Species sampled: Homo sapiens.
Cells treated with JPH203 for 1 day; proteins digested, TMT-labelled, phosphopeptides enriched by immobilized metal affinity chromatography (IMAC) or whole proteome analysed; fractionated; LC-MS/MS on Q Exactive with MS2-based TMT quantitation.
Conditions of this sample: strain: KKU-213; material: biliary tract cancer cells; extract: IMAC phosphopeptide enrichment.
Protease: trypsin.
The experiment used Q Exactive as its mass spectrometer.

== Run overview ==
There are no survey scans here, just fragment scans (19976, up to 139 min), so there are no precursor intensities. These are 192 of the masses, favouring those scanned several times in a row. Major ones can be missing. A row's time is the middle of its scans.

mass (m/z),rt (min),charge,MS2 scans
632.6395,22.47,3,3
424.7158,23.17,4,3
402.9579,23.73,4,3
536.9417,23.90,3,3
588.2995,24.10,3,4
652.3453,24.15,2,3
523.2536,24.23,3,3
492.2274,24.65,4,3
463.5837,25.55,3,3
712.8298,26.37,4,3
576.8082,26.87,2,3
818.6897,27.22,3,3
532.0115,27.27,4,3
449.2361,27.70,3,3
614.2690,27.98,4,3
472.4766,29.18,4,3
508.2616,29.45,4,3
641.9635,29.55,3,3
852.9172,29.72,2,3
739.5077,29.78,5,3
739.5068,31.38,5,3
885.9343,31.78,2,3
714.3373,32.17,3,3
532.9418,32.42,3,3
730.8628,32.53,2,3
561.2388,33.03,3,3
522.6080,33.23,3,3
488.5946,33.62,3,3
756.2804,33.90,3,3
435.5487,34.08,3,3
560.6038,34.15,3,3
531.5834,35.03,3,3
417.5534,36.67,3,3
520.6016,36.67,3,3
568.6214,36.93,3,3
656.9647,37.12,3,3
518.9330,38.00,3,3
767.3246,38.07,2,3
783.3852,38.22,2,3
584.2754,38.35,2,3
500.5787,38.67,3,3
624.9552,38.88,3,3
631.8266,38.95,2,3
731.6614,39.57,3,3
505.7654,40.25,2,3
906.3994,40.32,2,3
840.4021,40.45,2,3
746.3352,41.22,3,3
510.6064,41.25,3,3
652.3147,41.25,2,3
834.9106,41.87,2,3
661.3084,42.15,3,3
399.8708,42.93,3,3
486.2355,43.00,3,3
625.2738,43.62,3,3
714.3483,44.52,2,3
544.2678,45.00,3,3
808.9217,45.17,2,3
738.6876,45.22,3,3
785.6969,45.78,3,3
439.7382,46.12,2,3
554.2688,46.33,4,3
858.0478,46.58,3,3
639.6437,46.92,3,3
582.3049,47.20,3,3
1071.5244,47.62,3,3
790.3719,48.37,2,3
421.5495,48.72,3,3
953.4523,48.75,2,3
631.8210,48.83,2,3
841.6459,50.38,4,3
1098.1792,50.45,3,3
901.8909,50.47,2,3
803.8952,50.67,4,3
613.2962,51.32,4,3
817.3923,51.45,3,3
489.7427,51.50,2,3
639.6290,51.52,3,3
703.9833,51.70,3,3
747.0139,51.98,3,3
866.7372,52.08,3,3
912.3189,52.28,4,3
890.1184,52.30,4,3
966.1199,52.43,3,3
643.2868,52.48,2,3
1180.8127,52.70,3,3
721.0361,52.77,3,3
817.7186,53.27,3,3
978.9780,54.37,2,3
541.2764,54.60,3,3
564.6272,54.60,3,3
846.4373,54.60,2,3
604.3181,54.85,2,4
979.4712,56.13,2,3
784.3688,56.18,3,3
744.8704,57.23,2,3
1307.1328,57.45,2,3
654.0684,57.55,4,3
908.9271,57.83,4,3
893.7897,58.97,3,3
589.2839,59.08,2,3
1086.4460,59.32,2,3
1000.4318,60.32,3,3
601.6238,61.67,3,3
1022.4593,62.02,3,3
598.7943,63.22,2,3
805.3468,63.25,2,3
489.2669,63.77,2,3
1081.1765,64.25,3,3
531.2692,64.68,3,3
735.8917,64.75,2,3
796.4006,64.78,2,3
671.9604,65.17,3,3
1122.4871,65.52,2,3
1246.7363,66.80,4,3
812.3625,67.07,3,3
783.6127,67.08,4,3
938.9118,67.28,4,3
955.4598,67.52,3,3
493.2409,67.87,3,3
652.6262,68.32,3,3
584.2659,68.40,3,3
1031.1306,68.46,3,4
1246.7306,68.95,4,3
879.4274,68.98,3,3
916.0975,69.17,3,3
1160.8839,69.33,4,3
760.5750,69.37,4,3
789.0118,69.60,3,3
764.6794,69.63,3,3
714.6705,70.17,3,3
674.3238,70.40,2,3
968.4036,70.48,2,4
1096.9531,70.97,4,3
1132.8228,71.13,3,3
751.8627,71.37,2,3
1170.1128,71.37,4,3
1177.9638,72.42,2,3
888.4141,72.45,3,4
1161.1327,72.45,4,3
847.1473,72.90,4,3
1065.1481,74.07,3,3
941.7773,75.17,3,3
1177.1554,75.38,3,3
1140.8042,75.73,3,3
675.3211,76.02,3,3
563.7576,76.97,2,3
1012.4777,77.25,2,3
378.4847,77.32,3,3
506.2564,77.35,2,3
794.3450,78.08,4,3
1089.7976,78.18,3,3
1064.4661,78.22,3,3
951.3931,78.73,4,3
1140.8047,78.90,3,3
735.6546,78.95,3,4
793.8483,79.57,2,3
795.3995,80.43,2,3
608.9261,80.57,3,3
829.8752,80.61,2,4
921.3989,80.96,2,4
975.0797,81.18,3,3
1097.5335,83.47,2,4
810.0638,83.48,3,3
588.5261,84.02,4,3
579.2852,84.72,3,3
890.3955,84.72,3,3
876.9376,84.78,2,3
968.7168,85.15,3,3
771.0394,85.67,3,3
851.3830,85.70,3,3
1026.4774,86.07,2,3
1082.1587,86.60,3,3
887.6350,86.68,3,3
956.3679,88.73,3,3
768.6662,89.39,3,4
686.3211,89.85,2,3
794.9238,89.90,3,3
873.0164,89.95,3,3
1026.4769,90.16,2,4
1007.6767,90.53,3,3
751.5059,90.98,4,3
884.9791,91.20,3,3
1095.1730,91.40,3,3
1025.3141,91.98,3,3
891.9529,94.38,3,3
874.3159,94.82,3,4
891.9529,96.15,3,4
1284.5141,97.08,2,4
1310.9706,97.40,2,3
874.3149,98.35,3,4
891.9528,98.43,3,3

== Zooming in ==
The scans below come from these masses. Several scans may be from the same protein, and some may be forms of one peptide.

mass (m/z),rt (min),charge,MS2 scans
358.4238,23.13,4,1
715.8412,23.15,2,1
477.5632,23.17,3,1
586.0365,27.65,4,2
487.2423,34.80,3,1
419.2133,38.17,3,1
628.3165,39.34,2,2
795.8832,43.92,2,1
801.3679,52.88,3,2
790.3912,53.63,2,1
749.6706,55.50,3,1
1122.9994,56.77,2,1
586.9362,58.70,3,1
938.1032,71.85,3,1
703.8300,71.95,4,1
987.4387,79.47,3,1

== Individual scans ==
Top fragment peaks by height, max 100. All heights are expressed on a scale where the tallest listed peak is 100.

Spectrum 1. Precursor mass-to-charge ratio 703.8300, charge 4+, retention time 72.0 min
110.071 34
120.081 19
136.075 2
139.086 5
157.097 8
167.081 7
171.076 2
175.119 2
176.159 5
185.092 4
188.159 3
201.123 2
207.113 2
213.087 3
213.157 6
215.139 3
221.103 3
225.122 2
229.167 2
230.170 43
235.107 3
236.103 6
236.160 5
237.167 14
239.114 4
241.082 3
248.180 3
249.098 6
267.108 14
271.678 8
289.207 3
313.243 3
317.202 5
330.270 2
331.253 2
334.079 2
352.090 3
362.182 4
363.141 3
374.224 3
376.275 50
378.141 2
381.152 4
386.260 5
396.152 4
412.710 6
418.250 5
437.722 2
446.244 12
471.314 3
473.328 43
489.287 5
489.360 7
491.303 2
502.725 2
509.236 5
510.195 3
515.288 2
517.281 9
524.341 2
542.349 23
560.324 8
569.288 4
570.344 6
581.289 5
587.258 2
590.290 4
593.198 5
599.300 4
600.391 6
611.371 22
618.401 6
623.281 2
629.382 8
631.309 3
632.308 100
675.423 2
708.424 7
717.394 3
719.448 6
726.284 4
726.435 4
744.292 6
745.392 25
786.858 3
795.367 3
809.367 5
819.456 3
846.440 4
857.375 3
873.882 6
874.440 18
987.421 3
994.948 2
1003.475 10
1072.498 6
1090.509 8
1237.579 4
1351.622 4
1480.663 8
Peak assignments: y(1) (376.275), y(2) (473.328), y(2)++ (237.167), y(5)++ (412.710), b(1) (317.202), b(2) (446.244), b(3) (517.281), b(4) (632.308), b(5) (745.392), b(6) (874.440), b(7) (1003.475), b(8) (1090.509), b(9) (1237.579), b(10) (1351.622), b(11) (1480.663), b(12)++ (809.367), b(13)++ (873.882), b(15)++ (994.948), y(3)-H3PO4 (542.349), y(3)-H3PO4++ (271.678), y(4)-H3PO4 (629.382), y(5)-H3PO4 (726.435), b(8)-H2O (1072.498), a(1) (289.207), a(2) (418.250), a(3) (489.287), a(5) (717.394), a(6) (846.440), PS-CO internal (157.097), PS-H2O internal (167.081), PS internal (185.092), SF-CO internal (207.113), SF internal (235.107), EH-CO internal (239.114), EH-H2O internal (249.098), EH internal (267.108), PSS[Phospho]-H2O internal (334.079), PSS[Phospho] internal (352.090), NEH-H2O internal (363.141), EHE-H2O internal (378.141), NEH internal (381.152), EHE internal (396.152), EHEL internal (509.236), NEHE internal (510.195), immonium H (110.071), immonium F (120.081), tag ion (230.170)
Proposed peptides:
1) [TMT6plex]-SEADLEESFNEHELEPSS[Phospho]PK[TMT6plex], probability 99%
Source protein: PHD finger protein 6 (PHF6, Q8IWS0)

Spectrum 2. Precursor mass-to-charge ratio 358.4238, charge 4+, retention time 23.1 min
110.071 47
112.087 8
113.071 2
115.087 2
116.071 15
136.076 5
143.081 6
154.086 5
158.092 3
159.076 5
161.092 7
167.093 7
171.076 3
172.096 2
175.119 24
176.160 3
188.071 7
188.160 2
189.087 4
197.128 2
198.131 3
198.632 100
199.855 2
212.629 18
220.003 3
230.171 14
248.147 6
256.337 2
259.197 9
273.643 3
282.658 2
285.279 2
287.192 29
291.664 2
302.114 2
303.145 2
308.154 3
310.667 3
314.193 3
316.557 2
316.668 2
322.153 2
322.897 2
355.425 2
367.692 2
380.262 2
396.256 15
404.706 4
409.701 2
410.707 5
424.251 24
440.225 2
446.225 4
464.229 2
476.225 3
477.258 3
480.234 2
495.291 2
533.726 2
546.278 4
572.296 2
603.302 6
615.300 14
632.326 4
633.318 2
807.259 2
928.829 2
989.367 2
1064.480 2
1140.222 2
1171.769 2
Peak assignments: y(1) (175.119), b(1) (287.192), b(2) (424.251), b(2)++ (212.629), b(3) (495.291), b(3)++ (248.147), y(1)-NH3 (158.092), y(2)-NH3 (314.193), y(3)-NH3 (477.258), b(4)-H3PO4++ (282.658), a(1) (259.197), a(2) (396.256), immonium H (110.071), immonium R-NH3 (112.087), immonium Y (136.076), tag ion (230.171)
Proposed peptides:
1) [TMT6plex]-GHAS[Phospho]TSSYRR, probability 35%
2) [TMT6plex]-GHASTSS[Phospho]YRR, probability 20%
3) [TMT6plex]-GHAST[Phospho]SSYRR, probability 20%
4) [TMT6plex]-GHASTS[Phospho]SYRR, probability 15%
The peaks do not settle the modification site.
Source protein: Collagen alpha-1(XVII) chain (COL17A1, Q9UMD9)

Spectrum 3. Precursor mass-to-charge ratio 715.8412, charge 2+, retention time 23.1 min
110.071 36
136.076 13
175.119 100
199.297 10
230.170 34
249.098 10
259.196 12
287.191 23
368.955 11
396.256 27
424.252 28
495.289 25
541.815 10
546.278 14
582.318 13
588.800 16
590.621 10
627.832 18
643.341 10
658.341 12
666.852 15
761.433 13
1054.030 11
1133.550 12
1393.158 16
Peak assignments: y(1) (175.119), b(1) (287.191), b(2) (424.252), b(3) (495.289), b(4) (582.318), a(1) (259.196), a(2) (396.256), p-H3PO4++ (666.852), immonium H (110.071), immonium Y (136.076), tag ion (230.170)
Proposed peptides:
1) [TMT6plex]-GHASTS[Phospho]SYRR, probability 35%
2) [TMT6plex]-GHASTSS[Phospho]YRR, probability 30%
3) [TMT6plex]-GHAST[Phospho]SSYRR, probability 20%
4) [TMT6plex]-GHAS[Phospho]TSSYRR, probability 5%
The peaks do not settle the modification site.
Source protein: Collagen alpha-1(XVII) chain (COL17A1, Q9UMD9)

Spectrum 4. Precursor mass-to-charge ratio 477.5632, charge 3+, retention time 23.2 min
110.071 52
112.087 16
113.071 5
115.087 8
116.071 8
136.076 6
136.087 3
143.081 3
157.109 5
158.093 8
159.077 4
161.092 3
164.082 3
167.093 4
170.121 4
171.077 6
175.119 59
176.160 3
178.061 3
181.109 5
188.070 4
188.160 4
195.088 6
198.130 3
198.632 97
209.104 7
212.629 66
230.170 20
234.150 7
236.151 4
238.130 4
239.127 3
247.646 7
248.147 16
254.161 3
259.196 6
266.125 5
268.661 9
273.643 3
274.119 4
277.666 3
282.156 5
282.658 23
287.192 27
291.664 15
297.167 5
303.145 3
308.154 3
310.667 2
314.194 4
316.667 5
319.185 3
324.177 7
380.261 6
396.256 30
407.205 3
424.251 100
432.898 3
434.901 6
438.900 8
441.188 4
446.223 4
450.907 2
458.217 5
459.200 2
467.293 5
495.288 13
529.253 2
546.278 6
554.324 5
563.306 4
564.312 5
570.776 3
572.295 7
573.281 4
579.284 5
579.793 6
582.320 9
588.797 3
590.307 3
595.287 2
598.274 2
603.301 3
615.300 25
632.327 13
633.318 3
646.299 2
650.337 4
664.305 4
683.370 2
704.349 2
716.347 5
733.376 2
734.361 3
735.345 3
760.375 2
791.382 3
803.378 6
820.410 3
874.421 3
Peak assignments: y(1) (175.119), y(3)++ (247.646), b(1) (287.192), b(2) (424.251), b(2)++ (212.629), b(3) (495.288), b(3)++ (248.147), b(4) (582.320), b(4)++ (291.664), b(5) (683.370), y(1)-H2O (157.109), y(1)-NH3 (158.093), y(2)-NH3 (314.194), y(4)-H3PO4 (563.306), y(4)-H3PO4++ (282.156), y(5)-H3PO4 (650.337), b(4)-H2O (564.312), b(4)-H2O++ (282.658), b(9)-H3PO4++ (579.793), a(1) (259.196), a(2) (396.256), a(3) (467.293), a(4) (554.324), AS internal (159.077), HA-CO internal (181.109), HA internal (209.104), immonium H (110.071), immonium R-NH3 (112.087), immonium Y (136.076), tag ion (230.170)
Proposed peptides:
1) [TMT6plex]-GHASTSS[Phospho]YRR, probability 90%
2) [TMT6plex]-GHASTS[Phospho]SYRR, probability 5%
The peaks do not settle the modification site.
Source protein: Collagen alpha-1(XVII) chain (COL17A1, Q9UMD9)

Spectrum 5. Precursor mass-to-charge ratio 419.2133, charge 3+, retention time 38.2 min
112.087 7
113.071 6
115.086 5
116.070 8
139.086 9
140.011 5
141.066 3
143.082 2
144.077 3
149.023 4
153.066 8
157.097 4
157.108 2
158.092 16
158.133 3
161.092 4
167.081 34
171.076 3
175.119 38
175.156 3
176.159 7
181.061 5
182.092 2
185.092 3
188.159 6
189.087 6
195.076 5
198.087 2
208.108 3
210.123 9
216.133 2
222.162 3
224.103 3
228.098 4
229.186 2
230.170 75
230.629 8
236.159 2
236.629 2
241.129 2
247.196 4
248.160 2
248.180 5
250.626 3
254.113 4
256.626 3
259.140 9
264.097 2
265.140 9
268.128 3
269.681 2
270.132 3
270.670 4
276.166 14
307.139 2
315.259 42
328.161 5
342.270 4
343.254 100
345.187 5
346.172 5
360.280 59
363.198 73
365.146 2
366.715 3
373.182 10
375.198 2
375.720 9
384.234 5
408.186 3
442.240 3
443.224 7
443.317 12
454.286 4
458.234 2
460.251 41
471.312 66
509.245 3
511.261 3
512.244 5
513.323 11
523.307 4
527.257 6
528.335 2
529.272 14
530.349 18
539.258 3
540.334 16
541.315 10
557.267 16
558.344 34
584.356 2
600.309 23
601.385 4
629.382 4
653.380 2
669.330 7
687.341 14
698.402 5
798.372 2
Peak assignments: y(1) (175.119), y(2) (276.166), y(3) (363.198), y(4) (460.251), y(4)++ (230.629), b(1) (343.254), b(2) (471.312), b(3) (558.344), b(4) (629.382), y(1)-H2O (157.108), y(1)-NH3 (158.092), y(2)-NH3 (259.140), y(3)-H2O (345.187), y(3)-NH3 (346.172), y(4)-H2O (442.240), y(4)-NH3 (443.224), y(5)-H3PO4 (529.272), y(5)-H3PO4++ (265.140), y(6)-H3PO4 (600.309), y(7)-H3PO4 (687.341), b(2)-NH3 (454.286), b(3)-H2O (540.334), b(3)-NH3 (541.315), b(5)-H3PO4 (698.402), a(1) (315.259), a(2) (443.317), a(3) (530.349), a(4) (601.385), PS-CO internal (157.097), ST-CO internal (161.092), PS-H2O internal (167.081), ST-H2O internal (171.076), PS internal (185.092), ST internal (189.087), immonium R-NH3 (112.087), tag ion (230.170)
Proposed peptides:
1) [TMT6plex]-LQSAS[Phospho]PSTR, probability 99%
Source protein: Collagen alpha-1(XVII) chain (COL17A1, Q9UMD9)

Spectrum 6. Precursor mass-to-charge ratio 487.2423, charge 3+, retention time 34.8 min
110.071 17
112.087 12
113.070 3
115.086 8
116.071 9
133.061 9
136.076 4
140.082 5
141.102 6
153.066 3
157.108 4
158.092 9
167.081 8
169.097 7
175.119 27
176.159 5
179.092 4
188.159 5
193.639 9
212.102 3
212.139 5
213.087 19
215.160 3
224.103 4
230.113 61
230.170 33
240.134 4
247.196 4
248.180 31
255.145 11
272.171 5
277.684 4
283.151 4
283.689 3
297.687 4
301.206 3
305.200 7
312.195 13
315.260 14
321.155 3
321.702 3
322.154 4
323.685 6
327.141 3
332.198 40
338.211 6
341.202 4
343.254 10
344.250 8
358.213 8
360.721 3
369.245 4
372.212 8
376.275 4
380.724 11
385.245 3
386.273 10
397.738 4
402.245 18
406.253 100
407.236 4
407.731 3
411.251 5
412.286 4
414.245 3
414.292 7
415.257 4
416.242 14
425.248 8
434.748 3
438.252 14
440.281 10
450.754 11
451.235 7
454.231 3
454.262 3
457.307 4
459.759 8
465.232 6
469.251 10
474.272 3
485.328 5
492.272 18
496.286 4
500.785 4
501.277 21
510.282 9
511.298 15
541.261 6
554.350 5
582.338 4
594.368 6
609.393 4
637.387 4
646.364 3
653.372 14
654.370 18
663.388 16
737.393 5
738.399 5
Peak assignments: y(1) (133.061), y(2) (230.113), b(1) (386.273), b(1)++ (193.639), b(2) (457.307), b(3) (594.368), b(3)++ (297.687), b(6)++ (465.232), y(2)-H2O (212.102), y(2)-NH3 (213.087), b(2)-NH3 (440.281), b(4)-H3PO4 (663.388), b(4)-H3PO4++ (332.198), b(5)-H3PO4++ (380.724), b(6)-H3PO4++ (416.242), b(7)-H3PO4++ (459.759), b(8)-H3PO4++ (510.282), immonium H (110.071), immonium R-NH3 (112.087), tag ion (230.170)
Proposed peptides:
1) [TMT6plex]-RAHS[Phospho]PASTLPN, probability 99%
Source protein: Collagen alpha-1(XVII) chain (COL17A1, Q9UMD9)

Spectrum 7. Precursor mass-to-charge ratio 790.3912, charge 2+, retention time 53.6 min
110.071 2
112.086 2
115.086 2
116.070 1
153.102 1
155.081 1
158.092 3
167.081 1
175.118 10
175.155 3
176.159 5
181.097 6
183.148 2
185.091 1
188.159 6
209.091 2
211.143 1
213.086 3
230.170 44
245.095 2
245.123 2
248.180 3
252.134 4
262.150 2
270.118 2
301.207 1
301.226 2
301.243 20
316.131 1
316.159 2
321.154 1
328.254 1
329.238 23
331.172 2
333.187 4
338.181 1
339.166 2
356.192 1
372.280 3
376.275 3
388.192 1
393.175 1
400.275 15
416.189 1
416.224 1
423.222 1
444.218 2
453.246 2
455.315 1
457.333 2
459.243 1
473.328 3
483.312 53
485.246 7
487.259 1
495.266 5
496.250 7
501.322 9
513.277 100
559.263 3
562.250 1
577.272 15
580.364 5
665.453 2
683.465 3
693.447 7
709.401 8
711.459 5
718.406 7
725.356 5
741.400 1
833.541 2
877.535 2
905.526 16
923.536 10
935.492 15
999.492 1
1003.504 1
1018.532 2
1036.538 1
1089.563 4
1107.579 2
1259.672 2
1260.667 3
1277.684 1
Peak assignments: y(1) (175.118), y(2) (262.150), y(3) (333.187), y(5) (577.272), y(9) (999.492), b(1) (329.238), b(2) (400.275), b(7) (1003.504), y(1)-NH3 (158.092), y(2)-NH3 (245.123), y(3)-NH3 (316.159), y(4)-CH4SO (416.224), y(5)-CH4SO (513.277), y(5)-H2O (559.263), y(7)-CH4SO (725.356), y(9)-CH4SO (935.492), b(3)-H3PO4 (483.312), b(4)-H3PO4 (580.364), b(5)-H3PO4 (693.447), b(7)-H3PO4 (905.526), a(1) (301.243), a(2) (372.280), p-H3PO4++ (741.400), PM[Oxidation]A internal (316.131), PLPD internal (423.222), immonium R-NH3 (112.086), tag ion (230.170)
Proposed peptides:
1) [TMT6plex]-VAT[Phospho]PLPDPM[Oxidation]ASR, probability 99%
Source protein: Desmoglein-2 (DSG2, Q14126)

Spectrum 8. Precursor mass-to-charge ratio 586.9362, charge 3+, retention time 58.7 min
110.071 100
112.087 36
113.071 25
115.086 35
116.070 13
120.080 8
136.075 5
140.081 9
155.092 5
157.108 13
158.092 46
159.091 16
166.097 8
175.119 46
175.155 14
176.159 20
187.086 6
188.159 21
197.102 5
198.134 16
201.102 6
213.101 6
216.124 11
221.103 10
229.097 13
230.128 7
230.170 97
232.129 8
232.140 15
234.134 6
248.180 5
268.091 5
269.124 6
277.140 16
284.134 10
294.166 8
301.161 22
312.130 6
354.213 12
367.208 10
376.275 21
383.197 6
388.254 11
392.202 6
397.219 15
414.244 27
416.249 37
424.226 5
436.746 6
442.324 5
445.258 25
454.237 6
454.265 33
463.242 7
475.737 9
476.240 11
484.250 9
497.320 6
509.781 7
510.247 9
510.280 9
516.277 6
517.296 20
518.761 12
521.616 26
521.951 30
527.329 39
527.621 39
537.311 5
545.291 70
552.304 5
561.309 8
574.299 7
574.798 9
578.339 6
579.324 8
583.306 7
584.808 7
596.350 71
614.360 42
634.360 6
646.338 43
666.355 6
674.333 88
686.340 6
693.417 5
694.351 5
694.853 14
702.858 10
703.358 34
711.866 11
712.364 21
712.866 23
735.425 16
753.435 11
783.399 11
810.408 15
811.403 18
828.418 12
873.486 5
Peak assignments: y(1) (175.119), y(2) (232.140), b(1) (416.249), b(2) (545.291), b(3) (674.333), b(5)++ (484.250), y(1)-H2O (157.108), y(1)-NH3 (158.092), y(3)-H3PO4 (301.161), y(4)-H3PO4 (414.244), y(5)-H3PO4 (527.329), b(5)-NH3++ (475.737), b(6)-H3PO4++ (518.761), a(1) (388.254), a(2) (517.296), a(3) (646.338), immonium H (110.071), immonium R-NH3 (112.087), immonium W (159.091), tag ion (230.170)
Proposed peptides:
1) [TMT6plex]-WEEHRS[Phospho]LLS[Phospho]GR, probability 99%
Source protein: Desmoglein-2 (DSG2, Q14126)

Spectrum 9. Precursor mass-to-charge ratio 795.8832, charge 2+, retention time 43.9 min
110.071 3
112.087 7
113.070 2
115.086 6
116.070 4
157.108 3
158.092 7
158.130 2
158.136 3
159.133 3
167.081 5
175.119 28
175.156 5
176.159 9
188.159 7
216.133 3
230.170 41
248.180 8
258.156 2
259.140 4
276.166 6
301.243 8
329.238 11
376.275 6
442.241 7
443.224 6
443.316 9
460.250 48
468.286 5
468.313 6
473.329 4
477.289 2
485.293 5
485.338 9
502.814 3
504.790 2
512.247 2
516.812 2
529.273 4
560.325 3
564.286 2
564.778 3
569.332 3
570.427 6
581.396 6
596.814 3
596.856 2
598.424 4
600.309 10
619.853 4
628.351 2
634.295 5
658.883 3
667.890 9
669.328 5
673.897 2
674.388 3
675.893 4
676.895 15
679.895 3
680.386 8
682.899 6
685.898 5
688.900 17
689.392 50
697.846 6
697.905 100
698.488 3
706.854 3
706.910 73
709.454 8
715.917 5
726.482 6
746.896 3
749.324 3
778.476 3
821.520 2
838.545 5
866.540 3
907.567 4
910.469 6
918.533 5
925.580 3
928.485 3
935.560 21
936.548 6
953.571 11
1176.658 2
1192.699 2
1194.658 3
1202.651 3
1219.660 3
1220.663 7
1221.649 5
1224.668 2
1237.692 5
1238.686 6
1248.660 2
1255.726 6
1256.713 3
Relative to scan 5, the neutral mass is about 335.13 Da heavier. Recurring here: scan 5's y(1), y(2) and y(4).
Peak assignments: y(1) (175.119), y(2) (276.166), y(4) (460.250), b(1) (329.238), b(2) (485.338), b(3) (598.424), b(4) (726.482), y(1)-H2O (157.108), y(1)-NH3 (158.092), y(2)-H2O (258.156), y(2)-NH3 (259.140), y(4)-H2O (442.241), y(4)-NH3 (443.224), y(5)-H3PO4 (529.273), y(6)-H3PO4 (600.309), b(2)-NH3 (468.313), b(3)-NH3 (581.396), b(4)-NH3 (709.454), b(6)-H3PO4 (866.540), a(1) (301.243), a(3) (570.427), a(4) (698.488), p-H3PO4++ (746.896), immonium R-NH3 (112.087), tag ion (230.170)
Proposed peptides:
1) [TMT6plex]-VRLQS[Phospho]AS[Phospho]PSTR, probability 85%
2) [TMT6plex]-VRLQS[Phospho]ASPS[Phospho]TR, probability 10%
The peaks do not settle the modification site.
Source protein: Collagen alpha-1(XVII) chain (COL17A1, Q9UMD9)

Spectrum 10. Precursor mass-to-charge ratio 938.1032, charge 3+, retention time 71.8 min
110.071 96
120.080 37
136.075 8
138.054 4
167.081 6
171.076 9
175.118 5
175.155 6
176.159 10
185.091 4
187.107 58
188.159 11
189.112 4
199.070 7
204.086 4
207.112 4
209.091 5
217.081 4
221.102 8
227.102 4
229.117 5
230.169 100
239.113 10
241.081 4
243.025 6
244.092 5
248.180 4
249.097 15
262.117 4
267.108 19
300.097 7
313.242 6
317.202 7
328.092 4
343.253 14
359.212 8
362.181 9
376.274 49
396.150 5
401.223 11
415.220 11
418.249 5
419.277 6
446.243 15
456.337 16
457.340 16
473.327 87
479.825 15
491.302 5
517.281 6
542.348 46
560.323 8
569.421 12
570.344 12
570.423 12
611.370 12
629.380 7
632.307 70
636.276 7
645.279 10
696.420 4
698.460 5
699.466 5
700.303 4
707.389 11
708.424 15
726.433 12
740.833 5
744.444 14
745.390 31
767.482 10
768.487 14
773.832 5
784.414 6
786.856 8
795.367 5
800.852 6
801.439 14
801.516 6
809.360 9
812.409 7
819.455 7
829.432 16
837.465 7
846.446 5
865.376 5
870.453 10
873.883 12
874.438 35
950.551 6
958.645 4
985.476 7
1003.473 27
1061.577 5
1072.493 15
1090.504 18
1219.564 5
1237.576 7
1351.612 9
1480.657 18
The same neutral mass as scan 1, at another charge and at about the same time. The peaks in common include scan 1's b(8), b(9), b(10), b(11), b(12)++, b(13)++, y(1) and y(2).
Peak assignments: y(1) (376.274), y(2) (473.327), b(1) (317.202), b(2) (446.243), b(3) (517.281), b(4) (632.307), b(5) (745.390), b(6) (874.438), b(7) (1003.473), b(8) (1090.504), b(9) (1237.576), b(10) (1351.612), b(11) (1480.657), b(12)++ (809.360), b(13)++ (873.883), y(3)-H3PO4 (542.348), y(4)-H3PO4 (629.380), y(5)-H3PO4 (726.433), b(8)-H2O (1072.493), b(9)-H2O (1219.564), b(12)-NH3++ (800.852), b(13)-NH3++ (865.376), a(2) (418.249), PS-H2O internal (167.081), PS internal (185.091), ES-H2O internal (199.070), EP-H2O internal (209.091), ES internal (217.081), EP internal (227.102), DL internal (229.117), EH-CO internal (239.113), NE internal (244.092), EH-H2O internal (249.097), FN internal (262.117), EH internal (267.108), EHE internal (396.150), immonium H (110.071), immonium F (120.080), tag ion (230.169)
Proposed peptides:
1) [TMT6plex]-SEADLEESFNEHELEPSS[Phospho]PK[TMT6plex], probability 90%
2) [TMT6plex]-SEADLEESFNEHELEPS[Phospho]SPK[TMT6plex], probability 5%
The peaks do not settle the modification site.
Source protein: PHD finger protein 6 (PHF6, Q8IWS0)

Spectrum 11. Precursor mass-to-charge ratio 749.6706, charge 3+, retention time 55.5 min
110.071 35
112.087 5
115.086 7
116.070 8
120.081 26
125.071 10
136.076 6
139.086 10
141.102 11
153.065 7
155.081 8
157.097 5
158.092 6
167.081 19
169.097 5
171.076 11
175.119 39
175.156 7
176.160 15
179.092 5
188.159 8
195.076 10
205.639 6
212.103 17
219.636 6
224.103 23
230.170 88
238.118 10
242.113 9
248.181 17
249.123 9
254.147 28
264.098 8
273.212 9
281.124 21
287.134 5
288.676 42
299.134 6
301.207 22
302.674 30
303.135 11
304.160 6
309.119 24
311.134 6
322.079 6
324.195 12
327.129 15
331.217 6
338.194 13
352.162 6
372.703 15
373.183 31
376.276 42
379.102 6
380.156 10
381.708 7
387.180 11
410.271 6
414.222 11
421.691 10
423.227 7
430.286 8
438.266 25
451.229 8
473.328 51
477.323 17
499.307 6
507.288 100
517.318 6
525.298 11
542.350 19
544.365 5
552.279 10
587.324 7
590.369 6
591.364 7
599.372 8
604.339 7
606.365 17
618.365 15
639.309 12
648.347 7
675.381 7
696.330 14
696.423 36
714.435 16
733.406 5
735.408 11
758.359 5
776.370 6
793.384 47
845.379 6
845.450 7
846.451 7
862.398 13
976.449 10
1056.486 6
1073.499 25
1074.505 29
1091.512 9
Peak assignments: y(1) (175.119), y(2) (304.160), y(3) (451.229), y(4) (552.279), y(5) (639.309), y(6) (696.330), y(7) (793.384), b(1) (301.207), b(2) (438.266), b(2)++ (219.636), b(3)++ (303.135), b(5)++ (387.180), y(1)-NH3 (158.092), y(2)-NH3 (287.134), y(8)-H3PO4 (862.398), y(9)-H3PO4 (976.449), y(10)-H3PO4 (1073.499), b(3)-H3PO4 (507.288), b(3)-H3PO4++ (254.147), b(4)-H3PO4 (604.339), b(4)-H3PO4++ (302.674), b(5)-H3PO4 (675.381), b(5)-H3PO4++ (338.194), b(6)-H3PO4++ (381.708), b(6)-H2O++ (421.691), a(1) (273.212), a(2) (410.271), PGS-H2O internal (224.103), PGS internal (242.113), S[Phospho]PG internal (322.079), PNS[Phospho] internal (379.102), immonium H (110.071), immonium R-NH3 (112.087), immonium F (120.081), tag ion (230.170), y(10)-H3PO4 iso1 (1074.505)
Proposed peptides:
1) [TMT6plex]-AHS[Phospho]PASTLPNS[Phospho]PGSTFER via the M+2 peak, probability 95%
Source protein: Collagen alpha-1(XVII) chain (COL17A1, Q9UMD9)

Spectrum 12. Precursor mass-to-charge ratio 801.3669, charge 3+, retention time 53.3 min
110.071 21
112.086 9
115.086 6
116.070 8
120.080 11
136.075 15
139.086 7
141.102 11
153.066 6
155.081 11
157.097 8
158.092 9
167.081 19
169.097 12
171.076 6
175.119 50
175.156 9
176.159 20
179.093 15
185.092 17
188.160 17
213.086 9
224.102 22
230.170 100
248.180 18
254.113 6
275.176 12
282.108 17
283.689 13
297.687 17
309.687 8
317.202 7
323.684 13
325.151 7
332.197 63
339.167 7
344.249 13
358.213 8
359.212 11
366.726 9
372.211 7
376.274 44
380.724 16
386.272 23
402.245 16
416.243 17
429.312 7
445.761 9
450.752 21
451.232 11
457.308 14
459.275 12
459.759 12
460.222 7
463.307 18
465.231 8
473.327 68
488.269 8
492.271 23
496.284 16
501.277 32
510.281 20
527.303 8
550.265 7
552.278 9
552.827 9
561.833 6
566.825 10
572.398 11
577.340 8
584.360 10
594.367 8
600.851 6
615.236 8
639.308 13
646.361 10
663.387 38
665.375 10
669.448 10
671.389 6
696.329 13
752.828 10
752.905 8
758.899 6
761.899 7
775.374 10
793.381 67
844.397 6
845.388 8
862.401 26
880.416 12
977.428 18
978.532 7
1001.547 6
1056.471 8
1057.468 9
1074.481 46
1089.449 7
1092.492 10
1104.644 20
Peak assignments: y(1) (175.119), y(3) (451.232), y(4) (552.278), y(5) (639.308), y(6) (696.329), y(7) (793.381), b(1) (386.272), b(2) (457.308), b(3) (594.367), b(3)++ (297.687), b(6)++ (465.231), y(1)-NH3 (158.092), y(7)-H2O (775.374), y(8)-H3PO4 (862.401), b(3)-NH3 (577.340), b(4)-H3PO4 (663.387), b(4)-H3PO4++ (332.197), b(5)-H3PO4++ (380.724), b(6)-H3PO4++ (416.243), b(7)-H3PO4++ (459.759), b(8)-H3PO4++ (510.281), b(8)-H2O++ (550.265), b(9)-H3PO4++ (566.825), a(2) (429.312), immonium H (110.071), immonium R-NH3 (112.086), immonium F (120.080), tag ion (230.170)
Proposed peptides:
1) [TMT6plex]-RAHS[Phospho]PASTLPNS[Phospho]PGSTFER via the M+1 peak, probability 75%
2) [TMT6plex]-RAHS[Phospho]PAST[Phospho]LPNSPGSTFER via the M+1 peak, probability 20%
The peaks do not settle the modification site.
Source protein: Collagen alpha-1(XVII) chain (COL17A1, Q9UMD9)

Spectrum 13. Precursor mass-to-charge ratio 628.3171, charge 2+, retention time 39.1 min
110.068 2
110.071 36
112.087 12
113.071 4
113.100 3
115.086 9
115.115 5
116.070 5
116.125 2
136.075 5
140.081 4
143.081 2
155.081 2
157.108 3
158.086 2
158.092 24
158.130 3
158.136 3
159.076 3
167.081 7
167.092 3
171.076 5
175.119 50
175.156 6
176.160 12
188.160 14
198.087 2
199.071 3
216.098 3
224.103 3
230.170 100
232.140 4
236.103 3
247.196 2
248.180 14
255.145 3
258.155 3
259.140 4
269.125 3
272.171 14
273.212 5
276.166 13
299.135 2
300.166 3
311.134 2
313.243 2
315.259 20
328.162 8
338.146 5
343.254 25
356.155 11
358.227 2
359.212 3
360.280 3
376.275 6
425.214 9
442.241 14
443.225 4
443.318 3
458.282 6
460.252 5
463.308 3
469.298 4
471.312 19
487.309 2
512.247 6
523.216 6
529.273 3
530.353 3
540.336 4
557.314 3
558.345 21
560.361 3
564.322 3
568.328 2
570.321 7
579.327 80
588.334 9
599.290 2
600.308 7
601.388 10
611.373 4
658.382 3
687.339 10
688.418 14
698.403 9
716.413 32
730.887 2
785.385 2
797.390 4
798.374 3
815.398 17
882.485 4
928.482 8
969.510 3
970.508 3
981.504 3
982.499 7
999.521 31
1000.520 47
The same neutral mass as scan 5, in a different charge state. The peaks in common include that scan's b(1), b(2), b(3), y(1), y(2) and y(4).
Peak assignments: y(1) (175.119), y(2) (276.166), y(4) (460.252), b(1) (343.254), b(2) (471.312), b(3) (558.345), y(1)-H2O (157.108), y(1)-NH3 (158.092), y(2)-H2O (258.155), y(2)-NH3 (259.140), y(4)-H2O (442.241), y(4)-NH3 (443.225), y(5)-H3PO4 (529.273), y(6)-H3PO4 (600.308), y(7)-H3PO4 (687.339), y(8)-H3PO4 (815.398), b(3)-H2O (540.336), b(4)-H2O (611.373), b(5)-H3PO4 (698.403), b(7)-H3PO4 (882.485), a(1) (315.259), a(2) (443.318), a(3) (530.353), p-H3PO4++ (579.327), immonium R-NH3 (112.087), tag ion (230.170)
Proposed peptides:
1) [TMT6plex]-LQSAS[Phospho]PSTR, probability 85%
2) [TMT6plex]-LQSASPS[Phospho]TR, probability 10%
The peaks do not settle the modification site.
Source protein: Collagen alpha-1(XVII) chain (COL17A1, Q9UMD9)

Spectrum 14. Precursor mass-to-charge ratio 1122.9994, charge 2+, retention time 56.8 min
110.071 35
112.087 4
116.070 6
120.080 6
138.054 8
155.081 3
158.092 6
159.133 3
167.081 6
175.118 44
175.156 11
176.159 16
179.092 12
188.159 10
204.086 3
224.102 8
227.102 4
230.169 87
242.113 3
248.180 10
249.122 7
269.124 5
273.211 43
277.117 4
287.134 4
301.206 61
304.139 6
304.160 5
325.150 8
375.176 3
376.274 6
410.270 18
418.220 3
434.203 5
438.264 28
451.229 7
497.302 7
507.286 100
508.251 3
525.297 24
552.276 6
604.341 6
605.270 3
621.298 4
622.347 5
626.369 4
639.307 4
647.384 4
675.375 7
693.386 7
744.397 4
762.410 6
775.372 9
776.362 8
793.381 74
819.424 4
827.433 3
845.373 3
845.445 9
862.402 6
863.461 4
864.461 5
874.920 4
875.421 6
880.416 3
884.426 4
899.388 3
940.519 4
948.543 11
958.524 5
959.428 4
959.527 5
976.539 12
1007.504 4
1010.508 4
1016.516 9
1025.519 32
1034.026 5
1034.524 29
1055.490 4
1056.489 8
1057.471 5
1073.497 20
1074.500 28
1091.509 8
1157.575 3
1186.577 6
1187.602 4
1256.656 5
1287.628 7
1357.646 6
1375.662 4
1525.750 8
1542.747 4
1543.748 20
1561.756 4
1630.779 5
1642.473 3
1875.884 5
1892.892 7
Peak assignments: y(1) (175.118), y(2) (304.160), y(3) (451.229), y(4) (552.276), y(5) (639.307), y(7) (793.381), b(1) (301.206), b(2) (438.264), b(3) (525.297), b(4) (622.347), b(5) (693.386), y(1)-NH3 (158.092), y(2)-NH3 (287.134), y(3)-NH3 (434.203), y(5)-H2O (621.298), y(7)-H2O (775.372), y(8)-H3PO4 (862.402), y(10)-H3PO4 (1073.497), y(11)-H3PO4 (1186.577), y(12)-H3PO4 (1287.628), b(3)-H2O (507.286), b(4)-H2O (604.341), b(5)-H2O (675.375), b(6)-H3PO4 (762.410), b(7)-H3PO4 (863.461), b(8)-H3PO4 (976.539), a(1) (273.211), a(2) (410.270), a(3) (497.302), PG internal (155.081), PGS-H2O internal (224.102), PGS internal (242.113), TF internal (249.122), FE internal (277.117), immonium H (110.071), immonium R-NH3 (112.087), immonium F (120.080), tag ion (230.169)
Proposed peptides:
1) [TMT6plex]-AHSPAS[Phospho]TLPNS[Phospho]PGSTFER, probability 85%
2) [TMT6plex]-AHS[Phospho]PASTLPNS[Phospho]PGSTFER, probability 15%
The peaks do not settle the modification site.
Source protein: Collagen alpha-1(XVII) chain (COL17A1, Q9UMD9)

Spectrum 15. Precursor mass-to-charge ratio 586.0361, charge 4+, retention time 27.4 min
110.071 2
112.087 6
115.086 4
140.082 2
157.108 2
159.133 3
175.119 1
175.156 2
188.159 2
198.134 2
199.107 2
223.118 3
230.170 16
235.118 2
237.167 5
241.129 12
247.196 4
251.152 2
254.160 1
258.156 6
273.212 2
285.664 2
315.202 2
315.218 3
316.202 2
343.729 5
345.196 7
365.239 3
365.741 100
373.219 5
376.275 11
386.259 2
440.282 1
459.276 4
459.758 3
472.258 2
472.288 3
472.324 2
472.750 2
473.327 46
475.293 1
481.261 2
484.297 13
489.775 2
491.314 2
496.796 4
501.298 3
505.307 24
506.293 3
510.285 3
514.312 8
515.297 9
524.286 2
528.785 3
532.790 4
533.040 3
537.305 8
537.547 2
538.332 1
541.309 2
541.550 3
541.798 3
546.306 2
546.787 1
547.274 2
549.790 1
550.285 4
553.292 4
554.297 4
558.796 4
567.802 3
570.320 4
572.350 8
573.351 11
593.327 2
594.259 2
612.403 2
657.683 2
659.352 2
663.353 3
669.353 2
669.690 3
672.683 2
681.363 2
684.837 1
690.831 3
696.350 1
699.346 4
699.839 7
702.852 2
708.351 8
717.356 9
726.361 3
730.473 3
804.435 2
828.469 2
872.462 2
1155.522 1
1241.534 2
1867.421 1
Peak assignments: y(1) (376.275), y(2) (473.327), y(2)++ (237.167), y(3)++ (315.218), y(4) (730.473), y(4)++ (365.741), y(7)++ (515.297), b(1) (345.196), b(2) (501.298), b(2)++ (251.152), y(3)-NH3 (612.403), y(5)-NH3 (828.469), y(7)-H2O++ (506.293), y(9)-H3PO4++ (593.327), b(3)-H3PO4 (570.320), b(3)-H3PO4++ (285.664), b(5)-H3PO4 (804.435), b(7)-H3PO4++ (524.286), PH internal (235.118), RP internal (254.160), TR internal (258.156), immonium H (110.071), immonium R-NH3 (112.087), tag ion (230.170)
Proposed peptides:
1) [TMT6plex]-DRS[Phospho]PHRSS[Phospho]PSDTRPK[TMT6plex], probability 60%
2) [TMT6plex]-DRS[Phospho]PHRSSPS[Phospho]DTRPK[TMT6plex], probability 30%
The peaks do not settle the modification site.
Source protein: PHD finger protein 6 (PHF6, Q8IWS0)

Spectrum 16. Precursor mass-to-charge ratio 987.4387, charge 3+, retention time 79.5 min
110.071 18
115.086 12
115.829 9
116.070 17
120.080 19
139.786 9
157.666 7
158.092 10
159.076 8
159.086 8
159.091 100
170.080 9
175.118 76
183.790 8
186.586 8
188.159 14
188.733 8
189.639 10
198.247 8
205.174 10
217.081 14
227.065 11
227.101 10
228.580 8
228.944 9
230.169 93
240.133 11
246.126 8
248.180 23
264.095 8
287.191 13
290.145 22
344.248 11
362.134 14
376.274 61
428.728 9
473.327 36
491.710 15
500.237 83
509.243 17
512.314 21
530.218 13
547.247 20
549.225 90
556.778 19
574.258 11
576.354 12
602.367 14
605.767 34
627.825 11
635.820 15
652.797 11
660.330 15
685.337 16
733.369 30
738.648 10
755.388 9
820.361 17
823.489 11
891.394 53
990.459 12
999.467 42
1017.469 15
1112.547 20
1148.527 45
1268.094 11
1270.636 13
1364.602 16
Peak assignments: y(1) (175.118), y(2) (290.145), y(5) (547.247), y(6) (660.330), y(7) (820.361), y(8) (891.394), y(9) (990.459), y(11) (1148.527), y(13) (1364.602), b(6)++ (491.710), b(7)++ (549.225), b(8)++ (605.767), y(1)-NH3 (158.092), y(5)-NH3 (530.218), b(3)-H3PO4 (512.314), b(5)-H3PO4 (755.388), b(7)-H3PO4 (999.467), b(7)-H3PO4++ (500.237), b(8)-H3PO4 (1112.547), b(8)-H3PO4++ (556.778), b(10)-H3PO4++ (685.337), GT internal (159.076), ES internal (217.081), immonium W (159.091), tag ion (230.169)
Proposed peptides:
1) [TMT6plex]-RGS[Phospho]ENEDLWAESEGTVAC[Carbamidomethyl]LGAEDR, probability 99%
Source protein: Peroxisomal membrane protein PEX13 (PEX13, Q92968)

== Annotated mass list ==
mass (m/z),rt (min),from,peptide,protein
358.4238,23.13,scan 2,[TMT6plex]-GHAS[Phospho]TSSYRR (site uncertain),COL17A1
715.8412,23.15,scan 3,[TMT6plex]-GHASTS[Phospho]SYRR (site uncertain),COL17A1
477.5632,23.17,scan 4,[TMT6plex]-GHASTSS[Phospho]YRR (site uncertain),COL17A1
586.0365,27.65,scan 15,[TMT6plex]-DRS[Phospho]PHRSS[Phospho]PSDTRPK[TMT6plex] (site uncertain),PHF6
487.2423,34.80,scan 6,[TMT6plex]-RAHS[Phospho]PASTLPN,COL17A1
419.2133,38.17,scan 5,[TMT6plex]-LQSAS[Phospho]PSTR,COL17A1
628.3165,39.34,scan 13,[TMT6plex]-LQSAS[Phospho]PSTR (site uncertain),COL17A1
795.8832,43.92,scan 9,[TMT6plex]-VRLQS[Phospho]AS[Phospho]PSTR (site uncertain),COL17A1
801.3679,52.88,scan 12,[TMT6plex]-RAHS[Phospho]PASTLPNS[Phospho]PGSTFER via the M+1 peak (site uncertain),COL17A1
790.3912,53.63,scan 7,[TMT6plex]-VAT[Phospho]PLPDPM[Oxidation]ASR,DSG2
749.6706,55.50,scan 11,[TMT6plex]-AHS[Phospho]PASTLPNS[Phospho]PGSTFER via the M+2 peak,COL17A1
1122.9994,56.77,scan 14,[TMT6plex]-AHSPAS[Phospho]TLPNS[Phospho]PGSTFER (site uncertain),COL17A1
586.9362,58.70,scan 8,[TMT6plex]-WEEHRS[Phospho]LLS[Phospho]GR,DSG2
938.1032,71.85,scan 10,[TMT6plex]-SEADLEESFNEHELEPSS[Phospho]PK[TMT6plex] (site uncertain),PHF6
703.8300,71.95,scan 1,[TMT6plex]-SEADLEESFNEHELEPSS[Phospho]PK[TMT6plex],PHF6
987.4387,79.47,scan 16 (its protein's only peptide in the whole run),[TMT6plex]-RGS[Phospho]ENEDLWAESEGTVAC[Carbamidomethyl]LGAEDR,PEX13 (rests on one peptide)

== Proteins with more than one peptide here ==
- Scans 1, 10 and 15: 2 peptides of PHD finger protein 6 (PHF6, Q8IWS0). These scans cover residues 138-157 and 197-211 of its 365 residues.
- Scans 2, 3, 4, 5, 6, 9, 11, 12, 13 and 14: 6 peptides of Collagen alpha-1(XVII) chain (COL17A1, Q9UMD9). These scans cover residues 73-100 and 144-154 of its 1497 residues.
- Scans 7 and 8: 2 peptides of Desmoglein-2 (DSG2, Q14126). These scans cover residues 718-728 and 920-931 of its 1118 residues.